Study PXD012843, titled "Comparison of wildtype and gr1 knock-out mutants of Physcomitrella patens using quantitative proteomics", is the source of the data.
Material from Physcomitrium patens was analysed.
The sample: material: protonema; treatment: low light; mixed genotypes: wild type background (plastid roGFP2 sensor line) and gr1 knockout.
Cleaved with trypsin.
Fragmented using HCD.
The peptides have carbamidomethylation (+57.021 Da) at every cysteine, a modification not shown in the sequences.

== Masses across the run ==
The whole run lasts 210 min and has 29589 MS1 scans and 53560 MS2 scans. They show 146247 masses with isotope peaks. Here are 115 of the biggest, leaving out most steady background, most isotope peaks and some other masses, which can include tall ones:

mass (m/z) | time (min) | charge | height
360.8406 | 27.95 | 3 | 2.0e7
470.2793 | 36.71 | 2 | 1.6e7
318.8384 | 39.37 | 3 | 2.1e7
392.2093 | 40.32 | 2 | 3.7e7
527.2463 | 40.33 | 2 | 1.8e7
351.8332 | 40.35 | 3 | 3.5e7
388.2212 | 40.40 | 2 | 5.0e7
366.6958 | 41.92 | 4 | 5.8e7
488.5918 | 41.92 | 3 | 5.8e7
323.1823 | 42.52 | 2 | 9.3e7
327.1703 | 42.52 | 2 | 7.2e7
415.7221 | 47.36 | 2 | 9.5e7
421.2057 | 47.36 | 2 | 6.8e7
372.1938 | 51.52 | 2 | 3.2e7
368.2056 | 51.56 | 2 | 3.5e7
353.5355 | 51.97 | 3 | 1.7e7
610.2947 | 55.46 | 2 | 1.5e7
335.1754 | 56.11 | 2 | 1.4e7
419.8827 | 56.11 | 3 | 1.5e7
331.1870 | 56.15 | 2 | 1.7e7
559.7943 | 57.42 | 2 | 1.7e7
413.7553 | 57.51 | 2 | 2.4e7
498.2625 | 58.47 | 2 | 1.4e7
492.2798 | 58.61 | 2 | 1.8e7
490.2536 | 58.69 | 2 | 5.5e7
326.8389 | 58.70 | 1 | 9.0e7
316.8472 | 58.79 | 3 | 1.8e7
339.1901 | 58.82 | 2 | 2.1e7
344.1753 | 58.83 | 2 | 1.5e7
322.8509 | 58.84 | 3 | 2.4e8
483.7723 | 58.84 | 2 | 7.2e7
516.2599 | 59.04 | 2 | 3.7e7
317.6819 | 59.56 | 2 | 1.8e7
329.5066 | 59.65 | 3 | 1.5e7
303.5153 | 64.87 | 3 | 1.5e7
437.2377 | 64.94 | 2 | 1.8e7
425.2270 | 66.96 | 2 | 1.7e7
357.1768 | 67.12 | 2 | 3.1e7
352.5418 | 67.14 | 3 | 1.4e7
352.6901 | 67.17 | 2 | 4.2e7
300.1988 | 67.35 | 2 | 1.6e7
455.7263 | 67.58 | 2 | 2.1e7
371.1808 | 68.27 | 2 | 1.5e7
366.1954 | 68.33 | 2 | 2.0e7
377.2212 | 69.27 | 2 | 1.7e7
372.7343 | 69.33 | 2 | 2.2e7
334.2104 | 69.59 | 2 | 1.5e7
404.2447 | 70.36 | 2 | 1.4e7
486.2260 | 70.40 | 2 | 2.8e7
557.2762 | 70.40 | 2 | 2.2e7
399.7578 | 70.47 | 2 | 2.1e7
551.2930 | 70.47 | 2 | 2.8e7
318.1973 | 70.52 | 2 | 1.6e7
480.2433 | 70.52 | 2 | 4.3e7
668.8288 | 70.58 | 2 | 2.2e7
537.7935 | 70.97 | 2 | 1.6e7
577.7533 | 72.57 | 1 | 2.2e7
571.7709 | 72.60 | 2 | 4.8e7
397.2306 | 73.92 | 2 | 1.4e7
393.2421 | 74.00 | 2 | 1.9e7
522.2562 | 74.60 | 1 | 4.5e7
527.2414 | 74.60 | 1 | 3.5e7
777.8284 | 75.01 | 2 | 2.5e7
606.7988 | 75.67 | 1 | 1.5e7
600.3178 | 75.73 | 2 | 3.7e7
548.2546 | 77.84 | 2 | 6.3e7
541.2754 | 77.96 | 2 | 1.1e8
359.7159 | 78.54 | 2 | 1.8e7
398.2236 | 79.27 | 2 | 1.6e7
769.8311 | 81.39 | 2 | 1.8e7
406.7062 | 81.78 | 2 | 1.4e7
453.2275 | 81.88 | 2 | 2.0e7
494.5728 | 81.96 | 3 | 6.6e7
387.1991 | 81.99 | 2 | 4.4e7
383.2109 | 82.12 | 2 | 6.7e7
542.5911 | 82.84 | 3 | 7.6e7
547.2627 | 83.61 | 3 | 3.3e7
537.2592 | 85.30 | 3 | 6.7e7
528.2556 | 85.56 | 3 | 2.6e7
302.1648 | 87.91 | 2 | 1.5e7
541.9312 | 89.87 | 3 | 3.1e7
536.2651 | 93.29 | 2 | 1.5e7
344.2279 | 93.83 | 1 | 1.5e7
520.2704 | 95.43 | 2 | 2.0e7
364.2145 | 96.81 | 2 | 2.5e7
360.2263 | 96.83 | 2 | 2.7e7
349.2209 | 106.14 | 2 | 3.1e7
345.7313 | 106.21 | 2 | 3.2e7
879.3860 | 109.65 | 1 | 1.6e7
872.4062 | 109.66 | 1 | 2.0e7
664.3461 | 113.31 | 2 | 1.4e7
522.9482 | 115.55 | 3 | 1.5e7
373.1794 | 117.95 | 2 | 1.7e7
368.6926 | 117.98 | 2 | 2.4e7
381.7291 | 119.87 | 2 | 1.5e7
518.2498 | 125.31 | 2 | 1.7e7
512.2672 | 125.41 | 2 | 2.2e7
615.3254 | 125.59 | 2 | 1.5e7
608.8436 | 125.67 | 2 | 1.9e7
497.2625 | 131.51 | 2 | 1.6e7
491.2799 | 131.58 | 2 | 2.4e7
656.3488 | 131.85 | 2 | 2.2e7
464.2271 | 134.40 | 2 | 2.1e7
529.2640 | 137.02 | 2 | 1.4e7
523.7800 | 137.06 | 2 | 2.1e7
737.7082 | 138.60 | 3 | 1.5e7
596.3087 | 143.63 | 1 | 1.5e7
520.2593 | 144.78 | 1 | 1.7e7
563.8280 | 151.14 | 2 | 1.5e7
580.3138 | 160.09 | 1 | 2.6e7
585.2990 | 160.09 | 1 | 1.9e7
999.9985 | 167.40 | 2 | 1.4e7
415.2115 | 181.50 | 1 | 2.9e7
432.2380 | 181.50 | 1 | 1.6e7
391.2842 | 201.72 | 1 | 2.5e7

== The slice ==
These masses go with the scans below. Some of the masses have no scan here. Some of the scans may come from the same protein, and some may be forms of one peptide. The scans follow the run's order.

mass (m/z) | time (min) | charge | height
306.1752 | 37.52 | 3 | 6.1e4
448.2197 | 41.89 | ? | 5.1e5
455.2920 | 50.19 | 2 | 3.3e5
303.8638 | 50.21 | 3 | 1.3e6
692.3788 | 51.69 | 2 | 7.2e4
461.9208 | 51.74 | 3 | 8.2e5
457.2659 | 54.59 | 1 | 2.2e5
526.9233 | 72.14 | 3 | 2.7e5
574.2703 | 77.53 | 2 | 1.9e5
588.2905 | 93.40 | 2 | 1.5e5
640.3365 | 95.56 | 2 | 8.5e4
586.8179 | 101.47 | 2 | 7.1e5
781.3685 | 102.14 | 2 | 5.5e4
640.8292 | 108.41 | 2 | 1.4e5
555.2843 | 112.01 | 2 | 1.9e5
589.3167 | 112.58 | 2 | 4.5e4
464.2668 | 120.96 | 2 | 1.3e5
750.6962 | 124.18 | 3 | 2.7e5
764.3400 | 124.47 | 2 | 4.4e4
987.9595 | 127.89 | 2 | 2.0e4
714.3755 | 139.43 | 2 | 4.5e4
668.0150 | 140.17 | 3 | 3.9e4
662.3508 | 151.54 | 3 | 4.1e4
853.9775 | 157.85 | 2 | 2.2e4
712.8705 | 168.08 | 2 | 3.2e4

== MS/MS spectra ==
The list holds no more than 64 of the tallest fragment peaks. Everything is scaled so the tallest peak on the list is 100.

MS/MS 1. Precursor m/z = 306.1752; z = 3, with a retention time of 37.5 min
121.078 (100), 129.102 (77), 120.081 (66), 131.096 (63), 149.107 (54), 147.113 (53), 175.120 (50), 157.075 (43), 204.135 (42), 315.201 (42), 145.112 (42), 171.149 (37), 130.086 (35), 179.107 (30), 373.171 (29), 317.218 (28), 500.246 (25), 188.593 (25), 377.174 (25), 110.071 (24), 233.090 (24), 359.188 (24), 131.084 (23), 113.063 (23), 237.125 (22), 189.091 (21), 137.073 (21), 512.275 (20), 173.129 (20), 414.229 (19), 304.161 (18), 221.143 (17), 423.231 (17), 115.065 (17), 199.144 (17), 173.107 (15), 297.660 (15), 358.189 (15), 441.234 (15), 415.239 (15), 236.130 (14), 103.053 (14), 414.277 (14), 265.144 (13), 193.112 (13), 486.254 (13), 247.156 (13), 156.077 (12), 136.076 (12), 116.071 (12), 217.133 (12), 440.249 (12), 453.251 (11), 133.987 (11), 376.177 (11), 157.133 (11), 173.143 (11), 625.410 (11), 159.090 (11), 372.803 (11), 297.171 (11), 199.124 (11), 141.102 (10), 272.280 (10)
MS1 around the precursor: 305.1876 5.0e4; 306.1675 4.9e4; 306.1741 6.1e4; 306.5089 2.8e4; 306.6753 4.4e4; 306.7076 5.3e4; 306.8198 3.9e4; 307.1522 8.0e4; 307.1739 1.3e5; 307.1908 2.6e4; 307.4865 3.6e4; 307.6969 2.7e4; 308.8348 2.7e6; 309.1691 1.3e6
Fragment ions:
129.102,y1-H2O
130.086,y1-NH3
147.113,y1
204.135,y2
317.218,y3
373.171,b3
486.254,b4
Best candidate: KEDLNLGK
Estimated probability: 0.80
Next best: none of these - 0.20
Protein: a variant or close relative of non-specific serine/threonine protein kinase (LOC112278003, A0A2K1IBV3), if the peptide is right

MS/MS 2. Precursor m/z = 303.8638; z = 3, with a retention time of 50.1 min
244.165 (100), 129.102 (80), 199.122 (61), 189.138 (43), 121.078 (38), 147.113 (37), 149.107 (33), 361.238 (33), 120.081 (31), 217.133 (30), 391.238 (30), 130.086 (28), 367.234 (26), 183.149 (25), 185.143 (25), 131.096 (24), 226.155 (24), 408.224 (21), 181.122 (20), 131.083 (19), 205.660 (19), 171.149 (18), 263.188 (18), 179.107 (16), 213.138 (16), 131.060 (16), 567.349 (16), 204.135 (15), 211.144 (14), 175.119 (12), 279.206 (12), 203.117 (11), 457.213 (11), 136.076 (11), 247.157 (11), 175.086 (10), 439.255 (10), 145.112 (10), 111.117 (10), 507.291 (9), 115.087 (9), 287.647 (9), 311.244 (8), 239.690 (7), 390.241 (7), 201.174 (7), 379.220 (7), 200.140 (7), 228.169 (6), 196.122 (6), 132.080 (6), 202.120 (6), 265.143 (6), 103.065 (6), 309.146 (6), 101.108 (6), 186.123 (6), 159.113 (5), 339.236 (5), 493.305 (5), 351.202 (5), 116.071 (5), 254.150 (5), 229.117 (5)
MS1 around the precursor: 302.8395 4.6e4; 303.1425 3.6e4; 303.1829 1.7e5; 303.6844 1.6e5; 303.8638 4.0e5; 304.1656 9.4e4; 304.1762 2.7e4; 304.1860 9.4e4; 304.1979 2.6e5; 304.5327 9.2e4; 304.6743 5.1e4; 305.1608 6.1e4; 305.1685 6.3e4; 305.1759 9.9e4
Fragment ions:
101.108,immonium K
129.102,y1-H2O
130.086,y1-NH3
147.113,y1
211.144,b2-NH3
226.155,y2-H2O
228.169,b2
244.165,y2
567.349,y5-H2O
Best candidate: VKPIIDPK
Estimated probability: 0.90
Protein: Enoyl reductase (ER) domain-containing protein (LOC112285054, A0A2K1KCY1)

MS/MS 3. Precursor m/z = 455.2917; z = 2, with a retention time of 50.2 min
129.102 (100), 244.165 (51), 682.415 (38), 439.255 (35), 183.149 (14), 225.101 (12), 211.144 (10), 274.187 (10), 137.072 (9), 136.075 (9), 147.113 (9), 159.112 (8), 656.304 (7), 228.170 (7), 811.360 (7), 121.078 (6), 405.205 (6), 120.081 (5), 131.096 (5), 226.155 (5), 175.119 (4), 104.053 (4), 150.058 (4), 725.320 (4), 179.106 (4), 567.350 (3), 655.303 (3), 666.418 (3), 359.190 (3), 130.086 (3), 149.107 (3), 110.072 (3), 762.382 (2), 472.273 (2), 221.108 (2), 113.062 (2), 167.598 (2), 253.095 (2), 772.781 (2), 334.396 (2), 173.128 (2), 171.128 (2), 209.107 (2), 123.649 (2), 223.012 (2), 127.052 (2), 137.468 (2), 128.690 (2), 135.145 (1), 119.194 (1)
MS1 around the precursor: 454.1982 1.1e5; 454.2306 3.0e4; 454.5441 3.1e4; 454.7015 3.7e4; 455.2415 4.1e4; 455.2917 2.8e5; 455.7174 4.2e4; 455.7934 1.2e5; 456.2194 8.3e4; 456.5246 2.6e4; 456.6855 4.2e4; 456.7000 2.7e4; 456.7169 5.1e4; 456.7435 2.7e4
The same neutral mass as scan 2, in a different charge state and at about the same time. Shared peaks include scan 2's b2, y1 and y2.
Fragment ions:
129.102,y1-H2O
130.086,y1-NH3
147.113,y1
211.144,b2-NH3
226.155,y2-H2O
228.170,b2
244.165,y2
359.190,y3
439.255,PIID internal
472.273,y4
567.350,y5-H2O
666.418,b6
682.415,y6
Best candidate: VKPIIDPK
Estimated probability: 0.99
Protein: Enoyl reductase (ER) domain-containing protein (LOC112285054, A0A2K1KCY1)

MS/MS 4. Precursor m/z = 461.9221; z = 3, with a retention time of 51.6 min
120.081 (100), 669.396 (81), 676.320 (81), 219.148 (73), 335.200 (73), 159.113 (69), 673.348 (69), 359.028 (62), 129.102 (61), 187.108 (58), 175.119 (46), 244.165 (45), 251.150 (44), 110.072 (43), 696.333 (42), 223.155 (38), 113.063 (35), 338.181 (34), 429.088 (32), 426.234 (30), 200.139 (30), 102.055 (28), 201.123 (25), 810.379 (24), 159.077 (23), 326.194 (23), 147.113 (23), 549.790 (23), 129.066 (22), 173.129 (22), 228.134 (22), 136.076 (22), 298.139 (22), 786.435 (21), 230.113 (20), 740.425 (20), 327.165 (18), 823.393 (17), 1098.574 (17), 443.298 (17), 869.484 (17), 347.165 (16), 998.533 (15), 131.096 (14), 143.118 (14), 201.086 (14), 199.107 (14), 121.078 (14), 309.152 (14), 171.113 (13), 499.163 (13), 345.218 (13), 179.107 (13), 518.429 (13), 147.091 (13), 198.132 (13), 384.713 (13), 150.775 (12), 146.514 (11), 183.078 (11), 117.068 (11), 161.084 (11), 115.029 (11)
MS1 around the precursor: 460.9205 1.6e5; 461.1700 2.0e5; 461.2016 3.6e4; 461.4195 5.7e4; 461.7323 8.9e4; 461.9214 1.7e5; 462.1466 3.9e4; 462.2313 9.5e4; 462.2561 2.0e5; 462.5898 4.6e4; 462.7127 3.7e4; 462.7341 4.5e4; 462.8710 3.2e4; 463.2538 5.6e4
Fragment ions:
102.055,immonium E
129.102,y1-H2O
147.113,y1
159.113,a2
187.108,b2
230.113,TGA internal
244.165,y2
298.139,EAP internal
326.194,y6-H2O(2+)
335.200,y6(2+)
426.234,b5-H2O
443.298,y4
549.790,y11(2+)
669.396,y6
740.425,y7
869.484,y8
1098.574,y11
Best candidate: VSVTGAEAPEAKPK
Estimated probability: 0.99
Protein: proline--tRNA ligase (LOC112279202, A0A2K1L033)

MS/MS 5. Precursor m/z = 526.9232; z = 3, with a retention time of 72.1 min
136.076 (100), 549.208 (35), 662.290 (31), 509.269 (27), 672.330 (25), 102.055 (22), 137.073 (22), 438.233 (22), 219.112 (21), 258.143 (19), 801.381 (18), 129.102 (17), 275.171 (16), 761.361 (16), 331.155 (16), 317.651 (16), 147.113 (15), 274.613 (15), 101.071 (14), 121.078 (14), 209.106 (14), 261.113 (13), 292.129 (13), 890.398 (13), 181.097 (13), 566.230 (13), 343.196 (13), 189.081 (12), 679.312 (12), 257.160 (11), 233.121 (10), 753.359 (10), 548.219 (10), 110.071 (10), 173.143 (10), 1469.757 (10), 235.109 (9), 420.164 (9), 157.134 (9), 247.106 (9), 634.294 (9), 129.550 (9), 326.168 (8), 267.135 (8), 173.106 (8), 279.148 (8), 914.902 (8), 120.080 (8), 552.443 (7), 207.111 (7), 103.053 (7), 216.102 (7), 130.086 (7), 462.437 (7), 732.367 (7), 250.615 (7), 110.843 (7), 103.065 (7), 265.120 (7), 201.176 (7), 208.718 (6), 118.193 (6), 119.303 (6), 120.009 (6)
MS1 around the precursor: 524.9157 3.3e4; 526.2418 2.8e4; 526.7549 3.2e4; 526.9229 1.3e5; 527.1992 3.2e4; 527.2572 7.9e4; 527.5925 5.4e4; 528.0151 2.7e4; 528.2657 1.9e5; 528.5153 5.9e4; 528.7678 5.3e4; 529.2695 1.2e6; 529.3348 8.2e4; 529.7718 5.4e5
Fragment ions:
101.071,a1
102.055,immonium E
110.071,immonium H
129.102,y1-H2O
130.086,y1-NH3
136.076,immonium Y
147.113,y1
207.111,YA-CO internal
235.109,YA internal
257.160,y2-H2O
258.143,y2-NH3
274.613,b5-H2O(2+)
275.171,y2
292.129,YQ internal
331.155,b6-H2O(2+)
420.164,b4-NH3
438.233,y3
509.269,y4
548.219,b5-H2O
549.208,b5-NH3
566.230,b5
662.290,b6-NH3
672.330,y5
679.312,b6
761.361,b7-NH3
801.381,y6
890.398,b8-NH3
Best candidate: QGNHEIVEYAYQK
Estimated probability: 0.99
Protein: Coatomer subunit alpha (LOC112279039, A0A2K1L2U3)

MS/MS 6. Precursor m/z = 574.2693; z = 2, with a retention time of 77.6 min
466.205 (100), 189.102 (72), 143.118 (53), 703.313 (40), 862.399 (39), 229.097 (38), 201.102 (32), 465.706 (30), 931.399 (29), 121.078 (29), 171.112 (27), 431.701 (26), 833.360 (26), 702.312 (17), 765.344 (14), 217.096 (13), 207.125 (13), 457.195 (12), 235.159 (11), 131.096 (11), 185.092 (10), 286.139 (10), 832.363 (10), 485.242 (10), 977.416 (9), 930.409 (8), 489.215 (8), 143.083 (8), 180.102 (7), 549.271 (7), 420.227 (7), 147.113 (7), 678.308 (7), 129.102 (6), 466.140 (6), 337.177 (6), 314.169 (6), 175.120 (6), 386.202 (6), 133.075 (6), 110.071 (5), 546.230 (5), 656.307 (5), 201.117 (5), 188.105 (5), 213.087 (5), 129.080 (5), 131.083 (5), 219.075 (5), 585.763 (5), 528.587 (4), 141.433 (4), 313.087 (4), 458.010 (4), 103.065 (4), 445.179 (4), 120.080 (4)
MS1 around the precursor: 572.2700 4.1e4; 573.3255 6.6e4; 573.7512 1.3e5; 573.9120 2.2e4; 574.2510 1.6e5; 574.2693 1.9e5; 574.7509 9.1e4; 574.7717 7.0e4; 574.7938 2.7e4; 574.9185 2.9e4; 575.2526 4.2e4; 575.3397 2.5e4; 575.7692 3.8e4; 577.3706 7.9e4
Fragment ions:
129.102,y1-H2O
143.118,a2
147.113,y1
171.112,b2
286.139,b3
420.227,y3
431.701,y7(2+)
489.215,y8(2+)
549.271,y4
678.308,y5
765.344,y6
862.399,y7
977.416,y8
Best candidate: GIDPSEECLK
Estimated probability: 0.99
Protein: proline--tRNA ligase (LOC112279202, A0A2K1L033)

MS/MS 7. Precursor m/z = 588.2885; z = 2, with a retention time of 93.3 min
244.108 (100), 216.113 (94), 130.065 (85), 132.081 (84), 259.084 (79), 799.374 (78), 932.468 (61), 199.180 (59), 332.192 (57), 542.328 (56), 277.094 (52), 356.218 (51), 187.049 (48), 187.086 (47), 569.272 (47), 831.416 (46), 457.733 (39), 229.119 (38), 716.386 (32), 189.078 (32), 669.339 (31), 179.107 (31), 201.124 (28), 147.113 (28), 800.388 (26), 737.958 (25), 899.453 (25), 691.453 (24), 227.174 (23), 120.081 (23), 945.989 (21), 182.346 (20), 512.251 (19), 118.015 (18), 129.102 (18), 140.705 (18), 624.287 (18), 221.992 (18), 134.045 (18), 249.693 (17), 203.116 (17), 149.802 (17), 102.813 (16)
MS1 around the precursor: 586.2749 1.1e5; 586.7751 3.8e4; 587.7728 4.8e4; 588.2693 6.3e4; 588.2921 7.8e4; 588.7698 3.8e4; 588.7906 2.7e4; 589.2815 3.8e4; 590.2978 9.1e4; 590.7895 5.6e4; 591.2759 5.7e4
Fragment ions:
129.102,y1-H2O
147.113,y1
201.124,y2-NH3
216.113,a2
244.108,b2
332.192,y3
457.733,y9-H2O(2+)
542.328,y5
716.386,y7
831.416,y8
932.468,y9
Best candidate: GWTDSSPINAK
Estimated probability: 0.99
Protein: Coatomer subunit alpha (LOC112279039, A0A2K1L2U3)

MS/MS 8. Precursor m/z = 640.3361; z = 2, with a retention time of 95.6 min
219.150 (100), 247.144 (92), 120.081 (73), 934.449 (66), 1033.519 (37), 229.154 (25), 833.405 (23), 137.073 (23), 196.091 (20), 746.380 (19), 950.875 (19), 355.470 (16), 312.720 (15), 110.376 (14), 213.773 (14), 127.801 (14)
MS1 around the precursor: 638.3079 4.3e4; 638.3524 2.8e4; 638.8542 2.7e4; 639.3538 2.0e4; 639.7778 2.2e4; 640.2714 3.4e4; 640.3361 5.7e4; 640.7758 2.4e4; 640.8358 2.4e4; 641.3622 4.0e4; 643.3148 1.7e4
Fragment ions:
120.081,immonium F
219.150,a2
247.144,b2
746.380,y7
833.405,y8
934.449,y9
1033.519,y10
Best candidate: FVVTSNGESLAR
Estimated probability: 0.90
Protein: Enoyl reductase (ER) domain-containing protein (LOC112285054, A0A2K1KCY1)

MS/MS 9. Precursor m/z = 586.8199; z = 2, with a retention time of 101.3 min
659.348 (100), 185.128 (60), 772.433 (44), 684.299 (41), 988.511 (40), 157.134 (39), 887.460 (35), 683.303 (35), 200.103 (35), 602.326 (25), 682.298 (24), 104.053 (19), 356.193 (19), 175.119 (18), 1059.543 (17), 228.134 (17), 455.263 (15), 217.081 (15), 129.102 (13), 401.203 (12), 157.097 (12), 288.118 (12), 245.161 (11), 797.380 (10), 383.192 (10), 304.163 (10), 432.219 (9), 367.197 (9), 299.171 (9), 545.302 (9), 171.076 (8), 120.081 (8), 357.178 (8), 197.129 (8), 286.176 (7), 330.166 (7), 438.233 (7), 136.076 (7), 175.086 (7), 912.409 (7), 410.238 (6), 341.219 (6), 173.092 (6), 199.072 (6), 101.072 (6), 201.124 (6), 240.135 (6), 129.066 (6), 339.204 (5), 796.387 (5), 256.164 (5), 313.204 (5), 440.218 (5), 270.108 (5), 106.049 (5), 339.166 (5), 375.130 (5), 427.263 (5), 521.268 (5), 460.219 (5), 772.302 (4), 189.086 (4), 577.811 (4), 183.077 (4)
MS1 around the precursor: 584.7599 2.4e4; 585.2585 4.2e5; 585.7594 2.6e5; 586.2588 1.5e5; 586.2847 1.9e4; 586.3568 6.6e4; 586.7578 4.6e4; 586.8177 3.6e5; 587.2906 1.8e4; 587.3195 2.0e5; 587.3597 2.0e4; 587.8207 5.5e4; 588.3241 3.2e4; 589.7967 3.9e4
Fragment ions:
101.072,immonium Q
157.134,a2
175.119,y1
185.128,b2
270.108,ASE-H2O internal
288.118,ASE internal
330.166,SEI internal
356.193,QLN internal
383.192,b4-H2O
401.203,b4
521.268,y9-H2O(2+)
577.811,parent-H2O(2+)
659.348,y5
772.433,y6
988.511,y8
1059.543,y9
Best candidate: LASEIEQLNR
Estimated probability: 0.70
Next best: none of these - 0.30
Protein: Kinesin motor domain-containing protein (LOC112286498, A0A2K1L709), if the peptide is right

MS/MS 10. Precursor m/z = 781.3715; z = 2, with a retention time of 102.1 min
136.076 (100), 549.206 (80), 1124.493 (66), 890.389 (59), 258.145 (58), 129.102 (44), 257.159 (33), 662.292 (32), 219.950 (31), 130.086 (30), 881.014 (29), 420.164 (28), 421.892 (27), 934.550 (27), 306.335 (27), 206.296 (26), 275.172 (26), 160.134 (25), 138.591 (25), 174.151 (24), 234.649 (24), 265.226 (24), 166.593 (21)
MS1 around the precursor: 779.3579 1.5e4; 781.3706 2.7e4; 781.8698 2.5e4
Against scan 5, this peptide measures about 17.02 Da lighter. Recurring here: that scan's y2. Moved by the same mass: scan 5's b5 to 549.206, b6 to 662.292.
Fragment ions:
129.102,y1-H2O
130.086,y1-NH3
136.076,immonium Y
258.145,y2-NH3
275.172,y2
420.164,b4
549.206,b5
662.292,b6
890.389,b8
1124.493,b10
Best candidate: (-17.03)-QGNHEIVEYAYQK
Estimated probability: 0.99
Protein: Coatomer subunit alpha (LOC112279039, A0A2K1L2U3)

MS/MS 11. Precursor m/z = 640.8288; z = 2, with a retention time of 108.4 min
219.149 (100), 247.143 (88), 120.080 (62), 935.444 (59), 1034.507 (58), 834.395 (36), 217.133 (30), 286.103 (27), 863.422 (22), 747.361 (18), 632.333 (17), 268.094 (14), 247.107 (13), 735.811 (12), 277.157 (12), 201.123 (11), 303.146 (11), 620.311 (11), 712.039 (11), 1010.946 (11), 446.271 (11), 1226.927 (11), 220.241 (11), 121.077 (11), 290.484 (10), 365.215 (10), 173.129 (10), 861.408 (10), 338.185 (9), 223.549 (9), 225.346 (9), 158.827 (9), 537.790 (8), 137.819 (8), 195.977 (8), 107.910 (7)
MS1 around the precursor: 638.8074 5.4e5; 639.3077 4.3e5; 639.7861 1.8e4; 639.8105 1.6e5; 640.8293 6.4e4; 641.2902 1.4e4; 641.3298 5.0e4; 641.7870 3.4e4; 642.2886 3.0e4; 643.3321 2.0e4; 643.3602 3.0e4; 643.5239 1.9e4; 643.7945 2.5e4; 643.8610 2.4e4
Relative to scan 8, this peptide measures about 0.99 Da heavier. Shared peaks include that scan's b2. Moved by the same mass: scan 8's y7 to 747.361, y8 to 834.395, y9 to 935.444, y10 to 1034.507.
Fragment ions:
120.080,immonium F
173.129,VT-CO internal
201.123,VT internal
219.149,a2
247.143,b2
446.271,y4
632.333,y6
747.361,y7
834.395,y8
935.444,y9
1034.507,y10
Best candidate: FVVTSN(+0.98)GESLAR
Estimated probability: 0.99
Protein: Enoyl reductase (ER) domain-containing protein (LOC112285054, A0A2K1KCY1)

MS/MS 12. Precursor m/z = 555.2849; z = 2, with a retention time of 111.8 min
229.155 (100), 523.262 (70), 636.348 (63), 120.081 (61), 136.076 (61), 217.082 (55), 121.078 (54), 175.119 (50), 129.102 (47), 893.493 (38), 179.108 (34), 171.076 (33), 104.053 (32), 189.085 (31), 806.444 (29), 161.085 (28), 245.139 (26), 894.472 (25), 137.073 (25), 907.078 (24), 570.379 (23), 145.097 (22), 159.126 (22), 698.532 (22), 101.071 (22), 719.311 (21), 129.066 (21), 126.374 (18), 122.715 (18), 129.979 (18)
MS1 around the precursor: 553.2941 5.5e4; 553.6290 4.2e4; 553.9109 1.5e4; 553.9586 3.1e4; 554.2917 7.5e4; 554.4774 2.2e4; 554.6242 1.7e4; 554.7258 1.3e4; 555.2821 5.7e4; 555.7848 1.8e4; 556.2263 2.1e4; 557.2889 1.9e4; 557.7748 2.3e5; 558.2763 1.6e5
Fragment ions:
120.081,immonium F
175.119,y1
189.085,a2
217.082,b2
523.262,y4
636.348,y5
806.444,y7
893.493,y8
Best candidate: TDSGLISFNR
Estimated probability: 0.99
Protein: non-specific serine/threonine protein kinase (LOC112278003, A0A2K1IBV3)

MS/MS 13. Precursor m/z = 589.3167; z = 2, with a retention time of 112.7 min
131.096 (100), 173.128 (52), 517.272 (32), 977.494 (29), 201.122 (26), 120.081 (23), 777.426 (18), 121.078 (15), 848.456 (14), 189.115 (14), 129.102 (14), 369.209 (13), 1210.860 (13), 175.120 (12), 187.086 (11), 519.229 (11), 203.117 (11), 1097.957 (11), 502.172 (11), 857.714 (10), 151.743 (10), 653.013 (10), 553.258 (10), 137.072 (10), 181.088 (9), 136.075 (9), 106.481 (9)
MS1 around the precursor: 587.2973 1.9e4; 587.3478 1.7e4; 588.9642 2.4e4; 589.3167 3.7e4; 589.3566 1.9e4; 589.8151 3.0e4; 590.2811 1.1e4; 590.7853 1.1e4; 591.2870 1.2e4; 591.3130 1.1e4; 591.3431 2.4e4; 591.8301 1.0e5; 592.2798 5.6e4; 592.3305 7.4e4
Fragment ions:
120.081,immonium F
173.128,a2
175.120,y1
201.122,b2
517.272,y5
777.426,y7
848.456,y8
977.494,y9
Best candidate: TVEAFIPSTGR
Estimated probability: 0.99
Protein: proline--tRNA ligase (LOC112279202, A0A2K1L033)

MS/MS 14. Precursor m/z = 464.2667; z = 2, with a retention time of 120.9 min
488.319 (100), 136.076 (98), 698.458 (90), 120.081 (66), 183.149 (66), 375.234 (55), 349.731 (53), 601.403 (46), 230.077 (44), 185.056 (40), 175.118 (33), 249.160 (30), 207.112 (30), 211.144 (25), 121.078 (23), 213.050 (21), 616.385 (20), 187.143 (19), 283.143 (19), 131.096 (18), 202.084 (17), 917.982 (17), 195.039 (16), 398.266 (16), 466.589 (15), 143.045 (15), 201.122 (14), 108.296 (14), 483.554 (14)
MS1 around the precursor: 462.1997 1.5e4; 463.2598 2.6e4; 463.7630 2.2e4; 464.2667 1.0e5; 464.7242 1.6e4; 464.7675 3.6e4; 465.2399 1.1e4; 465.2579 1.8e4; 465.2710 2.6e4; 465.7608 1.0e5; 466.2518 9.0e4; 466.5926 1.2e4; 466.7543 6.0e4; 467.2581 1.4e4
Fragment ions:
175.118,y1
183.149,PL-CO internal
201.122,IS internal
202.084,a2
211.144,PL internal
213.050,b2-NH3
230.077,b2
349.731,y6(2+)
375.234,y3
488.319,y4
601.403,y5
698.458,y6
Best candidate: DNPLISIR
Estimated probability: 0.99
Protein: Coatomer subunit alpha (LOC112279039, A0A2K1L2U3)

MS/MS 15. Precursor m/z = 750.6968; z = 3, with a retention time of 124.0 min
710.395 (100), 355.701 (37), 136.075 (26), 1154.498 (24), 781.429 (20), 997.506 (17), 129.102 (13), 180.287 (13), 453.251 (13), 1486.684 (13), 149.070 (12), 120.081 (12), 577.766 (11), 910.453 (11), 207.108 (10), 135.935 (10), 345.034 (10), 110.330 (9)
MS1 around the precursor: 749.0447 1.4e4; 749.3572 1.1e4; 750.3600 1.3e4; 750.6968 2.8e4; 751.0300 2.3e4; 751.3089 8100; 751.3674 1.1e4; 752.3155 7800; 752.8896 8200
Fragment ions:
120.081,immonium F
136.075,immonium Y
355.701,y6(2+)
710.395,y6
781.429,y7
997.506,y9
1154.498,b10
Best candidate: FKEGDEVYADVSEAPLNNPR
Estimated probability: 0.60
Next best: none of these - 0.40
Protein: Enoyl reductase (ER) domain-containing protein (LOC112285054, A0A2K1KCY1), if the peptide is right

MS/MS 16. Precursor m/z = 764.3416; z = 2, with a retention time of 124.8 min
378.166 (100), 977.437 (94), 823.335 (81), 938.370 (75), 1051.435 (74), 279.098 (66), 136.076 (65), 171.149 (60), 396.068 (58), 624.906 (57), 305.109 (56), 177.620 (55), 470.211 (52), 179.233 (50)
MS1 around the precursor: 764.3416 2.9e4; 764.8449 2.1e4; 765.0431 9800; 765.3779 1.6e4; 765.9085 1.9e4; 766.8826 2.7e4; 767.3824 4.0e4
Fragment ions:
136.076,immonium Y
279.098,b2
378.166,b3
823.335,y7
938.370,y8
Best candidate: YDVVLDCVGECAK
Estimated probability: 0.90
Protein: Enoyl reductase (ER) domain-containing protein (LOC112285054, A0A2K1KCY1)

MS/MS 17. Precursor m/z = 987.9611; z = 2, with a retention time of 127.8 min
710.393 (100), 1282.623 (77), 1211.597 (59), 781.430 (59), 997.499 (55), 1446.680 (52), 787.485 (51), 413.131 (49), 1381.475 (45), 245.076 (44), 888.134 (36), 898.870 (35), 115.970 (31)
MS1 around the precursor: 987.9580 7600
Fragment ions:
245.076,DE internal
413.131,b4-H2O
710.393,y6
781.430,y7
997.499,y9
1211.597,y11
1282.623,y12
Best candidate: EGDEVYADVSEAPLNNPR
Estimated probability: 0.90
Protein: Enoyl reductase (ER) domain-containing protein (LOC112285054, A0A2K1KCY1)

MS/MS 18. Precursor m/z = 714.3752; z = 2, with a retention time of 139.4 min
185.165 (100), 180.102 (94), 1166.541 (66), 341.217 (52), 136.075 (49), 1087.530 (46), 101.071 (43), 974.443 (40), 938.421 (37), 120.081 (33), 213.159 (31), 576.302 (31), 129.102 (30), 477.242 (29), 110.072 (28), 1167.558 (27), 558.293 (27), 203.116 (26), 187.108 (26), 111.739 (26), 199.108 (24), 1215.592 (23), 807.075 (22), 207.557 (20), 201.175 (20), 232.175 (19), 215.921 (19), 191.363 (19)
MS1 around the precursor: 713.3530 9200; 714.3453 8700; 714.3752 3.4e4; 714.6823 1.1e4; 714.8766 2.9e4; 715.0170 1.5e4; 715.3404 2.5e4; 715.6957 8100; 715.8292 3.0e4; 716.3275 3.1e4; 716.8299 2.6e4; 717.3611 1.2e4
Fragment ions:
101.071,immonium Q
120.081,immonium F
129.102,y1-H2O
136.075,immonium Y
185.165,a2
213.159,b2
341.217,b3
558.293,y4
974.443,y8
1087.530,y9
1215.592,y10
Best candidate: VIQIDATEYTFK
Estimated probability: 0.90
Protein: a variant or close relative of Coatomer subunit alpha (LOC112279039, A0A2K1L2U3)

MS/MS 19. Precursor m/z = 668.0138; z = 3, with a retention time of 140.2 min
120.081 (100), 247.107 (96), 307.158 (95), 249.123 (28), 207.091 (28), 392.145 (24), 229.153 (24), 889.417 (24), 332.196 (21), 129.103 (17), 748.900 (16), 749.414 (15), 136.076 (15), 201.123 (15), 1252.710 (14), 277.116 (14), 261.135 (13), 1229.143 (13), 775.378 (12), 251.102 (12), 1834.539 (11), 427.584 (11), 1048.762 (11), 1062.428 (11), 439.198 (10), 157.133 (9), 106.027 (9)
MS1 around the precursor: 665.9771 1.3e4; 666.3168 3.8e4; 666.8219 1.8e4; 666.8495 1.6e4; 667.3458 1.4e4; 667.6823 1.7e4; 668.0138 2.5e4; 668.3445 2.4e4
Fragment ions:
120.081,immonium F
129.103,y1-H2O
229.153,y2-NH3
249.123,a2
277.116,b2
392.145,b3
748.900,y13(2+)
1252.710,y11
Best candidate: FEDIPM(+15.99)PEVKPDEVLVK via the M+1 peak
Estimated probability: 0.80
Next best: none of these - 0.20
Protein: Enoyl reductase (ER) domain-containing protein (LOC112285054, A0A2K1KCY1), if the peptide is right

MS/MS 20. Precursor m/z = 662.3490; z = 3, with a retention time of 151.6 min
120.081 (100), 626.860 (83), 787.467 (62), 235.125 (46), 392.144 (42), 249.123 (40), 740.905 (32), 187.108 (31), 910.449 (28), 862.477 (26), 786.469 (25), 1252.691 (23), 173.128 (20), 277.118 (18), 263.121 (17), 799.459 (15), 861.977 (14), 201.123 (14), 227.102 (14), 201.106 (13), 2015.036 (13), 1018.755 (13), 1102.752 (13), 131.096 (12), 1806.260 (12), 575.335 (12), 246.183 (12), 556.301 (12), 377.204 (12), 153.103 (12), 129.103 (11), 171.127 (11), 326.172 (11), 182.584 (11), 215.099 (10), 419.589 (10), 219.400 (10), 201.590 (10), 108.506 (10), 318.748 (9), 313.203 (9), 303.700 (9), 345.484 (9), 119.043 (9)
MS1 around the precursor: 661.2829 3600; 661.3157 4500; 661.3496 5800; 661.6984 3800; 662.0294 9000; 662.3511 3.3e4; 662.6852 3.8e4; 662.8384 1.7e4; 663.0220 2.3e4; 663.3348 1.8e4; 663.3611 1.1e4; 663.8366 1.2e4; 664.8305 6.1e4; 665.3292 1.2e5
Fragment ions:
120.081,immonium F
129.103,y1-H2O
246.183,y2
249.123,a2
277.118,b2
326.172,DIP internal
392.144,b3
626.860,y11(2+)
740.905,y13(2+)
799.459,y7
Best candidate: FEDIPMPEVKPDEVLVK
Estimated probability: 0.90
Protein: Enoyl reductase (ER) domain-containing protein (LOC112285054, A0A2K1KCY1)

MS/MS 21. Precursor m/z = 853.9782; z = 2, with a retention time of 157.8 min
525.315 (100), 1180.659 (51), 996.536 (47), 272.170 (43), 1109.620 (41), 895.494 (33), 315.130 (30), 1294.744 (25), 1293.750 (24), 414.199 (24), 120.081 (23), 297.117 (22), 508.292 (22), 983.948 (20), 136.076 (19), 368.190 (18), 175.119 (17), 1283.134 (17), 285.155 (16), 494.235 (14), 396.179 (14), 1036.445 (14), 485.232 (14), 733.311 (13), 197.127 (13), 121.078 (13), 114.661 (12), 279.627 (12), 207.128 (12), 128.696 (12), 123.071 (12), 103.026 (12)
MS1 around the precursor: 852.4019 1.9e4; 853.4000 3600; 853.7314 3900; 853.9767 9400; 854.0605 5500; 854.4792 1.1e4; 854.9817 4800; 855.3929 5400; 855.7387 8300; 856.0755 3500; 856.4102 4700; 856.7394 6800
Fragment ions:
175.119,y1
285.155,GGAV internal
297.117,b4-H2O
315.130,b4
414.199,b5
508.292,y5-NH3
525.315,y5
895.494,y9
996.536,y10
1109.620,y11
1180.659,y12
1293.750,y13
1294.744,y13 iso1
Best candidate: EGGAVIALTGALEPPGVR
Estimated probability: 0.90
Protein: Enoyl reductase (ER) domain-containing protein (LOC112285054, A0A2K1KCY1)

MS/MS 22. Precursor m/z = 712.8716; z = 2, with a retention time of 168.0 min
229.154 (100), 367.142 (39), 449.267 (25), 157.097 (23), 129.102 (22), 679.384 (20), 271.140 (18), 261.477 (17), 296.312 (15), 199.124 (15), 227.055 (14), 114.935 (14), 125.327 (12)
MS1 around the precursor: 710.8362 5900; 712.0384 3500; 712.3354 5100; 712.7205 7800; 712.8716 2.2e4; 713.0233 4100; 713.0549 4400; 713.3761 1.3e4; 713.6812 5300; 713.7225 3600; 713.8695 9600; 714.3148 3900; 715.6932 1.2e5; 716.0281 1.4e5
Fragment ions:
129.102,a2
157.097,b2
229.154,y2
271.140,b3
Best candidate: GVNWASFHPSLPL
Estimated probability: 0.65
Next best: none of these - 0.35
Protein: Coatomer subunit alpha (LOC112279039, A0A2K1L2U3), if the peptide is right

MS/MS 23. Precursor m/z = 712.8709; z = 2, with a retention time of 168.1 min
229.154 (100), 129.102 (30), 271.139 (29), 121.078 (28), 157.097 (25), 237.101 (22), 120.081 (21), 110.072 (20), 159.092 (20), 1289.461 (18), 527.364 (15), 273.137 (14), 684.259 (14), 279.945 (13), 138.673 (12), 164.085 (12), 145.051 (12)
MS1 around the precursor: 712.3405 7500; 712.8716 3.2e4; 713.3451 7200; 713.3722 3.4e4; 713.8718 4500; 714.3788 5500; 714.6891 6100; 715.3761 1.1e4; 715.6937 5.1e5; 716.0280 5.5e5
Fragment ions:
110.072,immonium H
120.081,immonium F
129.102,a2
157.097,b2
159.092,immonium W
229.154,y2
271.139,b3
Best candidate: GVNWASFHPSLPL
Estimated probability: 0.55
Next best: none of these - 0.45
Protein: Coatomer subunit alpha (LOC112279039, A0A2K1L2U3), if the peptide is right

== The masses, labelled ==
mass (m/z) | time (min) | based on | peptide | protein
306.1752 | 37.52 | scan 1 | KEDLNLGK (uncertain) | a variant or close relative of non-specific serine/threonine protein kinase (A0A2K1IBV3), if the peptide is right
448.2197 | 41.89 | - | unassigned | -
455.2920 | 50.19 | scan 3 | VKPIIDPK | Enoyl reductase (ER) domain-containing protein (A0A2K1KCY1)
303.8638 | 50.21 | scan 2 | VKPIIDPK | Enoyl reductase (ER) domain-containing protein (A0A2K1KCY1)
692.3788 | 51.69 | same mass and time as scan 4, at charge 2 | VSVTGAEAPEAKPK | proline--tRNA ligase (A0A2K1L033)
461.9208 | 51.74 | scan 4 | VSVTGAEAPEAKPK | proline--tRNA ligase (A0A2K1L033)
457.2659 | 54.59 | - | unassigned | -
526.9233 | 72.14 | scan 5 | QGNHEIVEYAYQK | Coatomer subunit alpha (A0A2K1L2U3)
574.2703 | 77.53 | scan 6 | GIDPSEECLK | proline--tRNA ligase (A0A2K1L033)
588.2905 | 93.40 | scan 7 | GWTDSSPINAK | Coatomer subunit alpha (A0A2K1L2U3)
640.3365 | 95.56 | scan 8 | FVVTSNGESLAR | Enoyl reductase (ER) domain-containing protein (A0A2K1KCY1)
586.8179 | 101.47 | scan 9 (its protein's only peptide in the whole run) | LASEIEQLNR (uncertain) | Kinesin motor domain-containing protein (A0A2K1L709), if the peptide is right (rests on one peptide)
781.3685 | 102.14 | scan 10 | (-17.03)-QGNHEIVEYAYQK | Coatomer subunit alpha (A0A2K1L2U3)
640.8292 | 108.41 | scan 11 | FVVTSN(+0.98)GESLAR | Enoyl reductase (ER) domain-containing protein (A0A2K1KCY1)
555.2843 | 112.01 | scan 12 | TDSGLISFNR | non-specific serine/threonine protein kinase (A0A2K1IBV3)
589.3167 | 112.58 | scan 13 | TVEAFIPSTGR | proline--tRNA ligase (A0A2K1L033)
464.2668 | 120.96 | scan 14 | DNPLISIR | Coatomer subunit alpha (A0A2K1L2U3)
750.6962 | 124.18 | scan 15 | FKEGDEVYADVSEAPLNNPR (uncertain) | Enoyl reductase (ER) domain-containing protein (A0A2K1KCY1), if the peptide is right
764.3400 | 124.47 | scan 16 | YDVVLDCVGECAK | Enoyl reductase (ER) domain-containing protein (A0A2K1KCY1)
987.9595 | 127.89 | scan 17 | EGDEVYADVSEAPLNNPR | Enoyl reductase (ER) domain-containing protein (A0A2K1KCY1)
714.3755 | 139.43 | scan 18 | VIQIDATEYTFK | a variant or close relative of Coatomer subunit alpha (A0A2K1L2U3)
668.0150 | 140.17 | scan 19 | FEDIPM(+15.99)PEVKPDEVLVK via the M+1 peak (uncertain) | Enoyl reductase (ER) domain-containing protein (A0A2K1KCY1), if the peptide is right
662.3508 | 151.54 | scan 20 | FEDIPMPEVKPDEVLVK | Enoyl reductase (ER) domain-containing protein (A0A2K1KCY1)
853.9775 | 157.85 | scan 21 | EGGAVIALTGALEPPGVR | Enoyl reductase (ER) domain-containing protein (A0A2K1KCY1)
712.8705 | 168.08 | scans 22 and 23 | GVNWASFHPSLPL (uncertain) | Coatomer subunit alpha (A0A2K1L2U3), if the peptide is right

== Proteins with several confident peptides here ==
- Scans 2, 3, 8, 11, 16, 17, 20 and 21: 6 peptides of Enoyl reductase (ER) domain-containing protein (LOC112285054, A0A2K1KCY1). These scans cover residues 125-141, 190-207, 321-333, 340-369 and 379-386 of its 416 residues. Scans 15 and 19 may belong here too.
- Scans 4, 6 and 13: 3 peptides of proline--tRNA ligase (LOC112279202, A0A2K1L033). These scans cover residues 25-38, 285-295 and 372-381 of its 567 residues.
- Scans 5, 7, 10, 14 and 18: 4 peptides of Coatomer subunit alpha (LOC112279039, A0A2K1L2U3) or of its close relatives. Scans 22 and 23 may belong here too.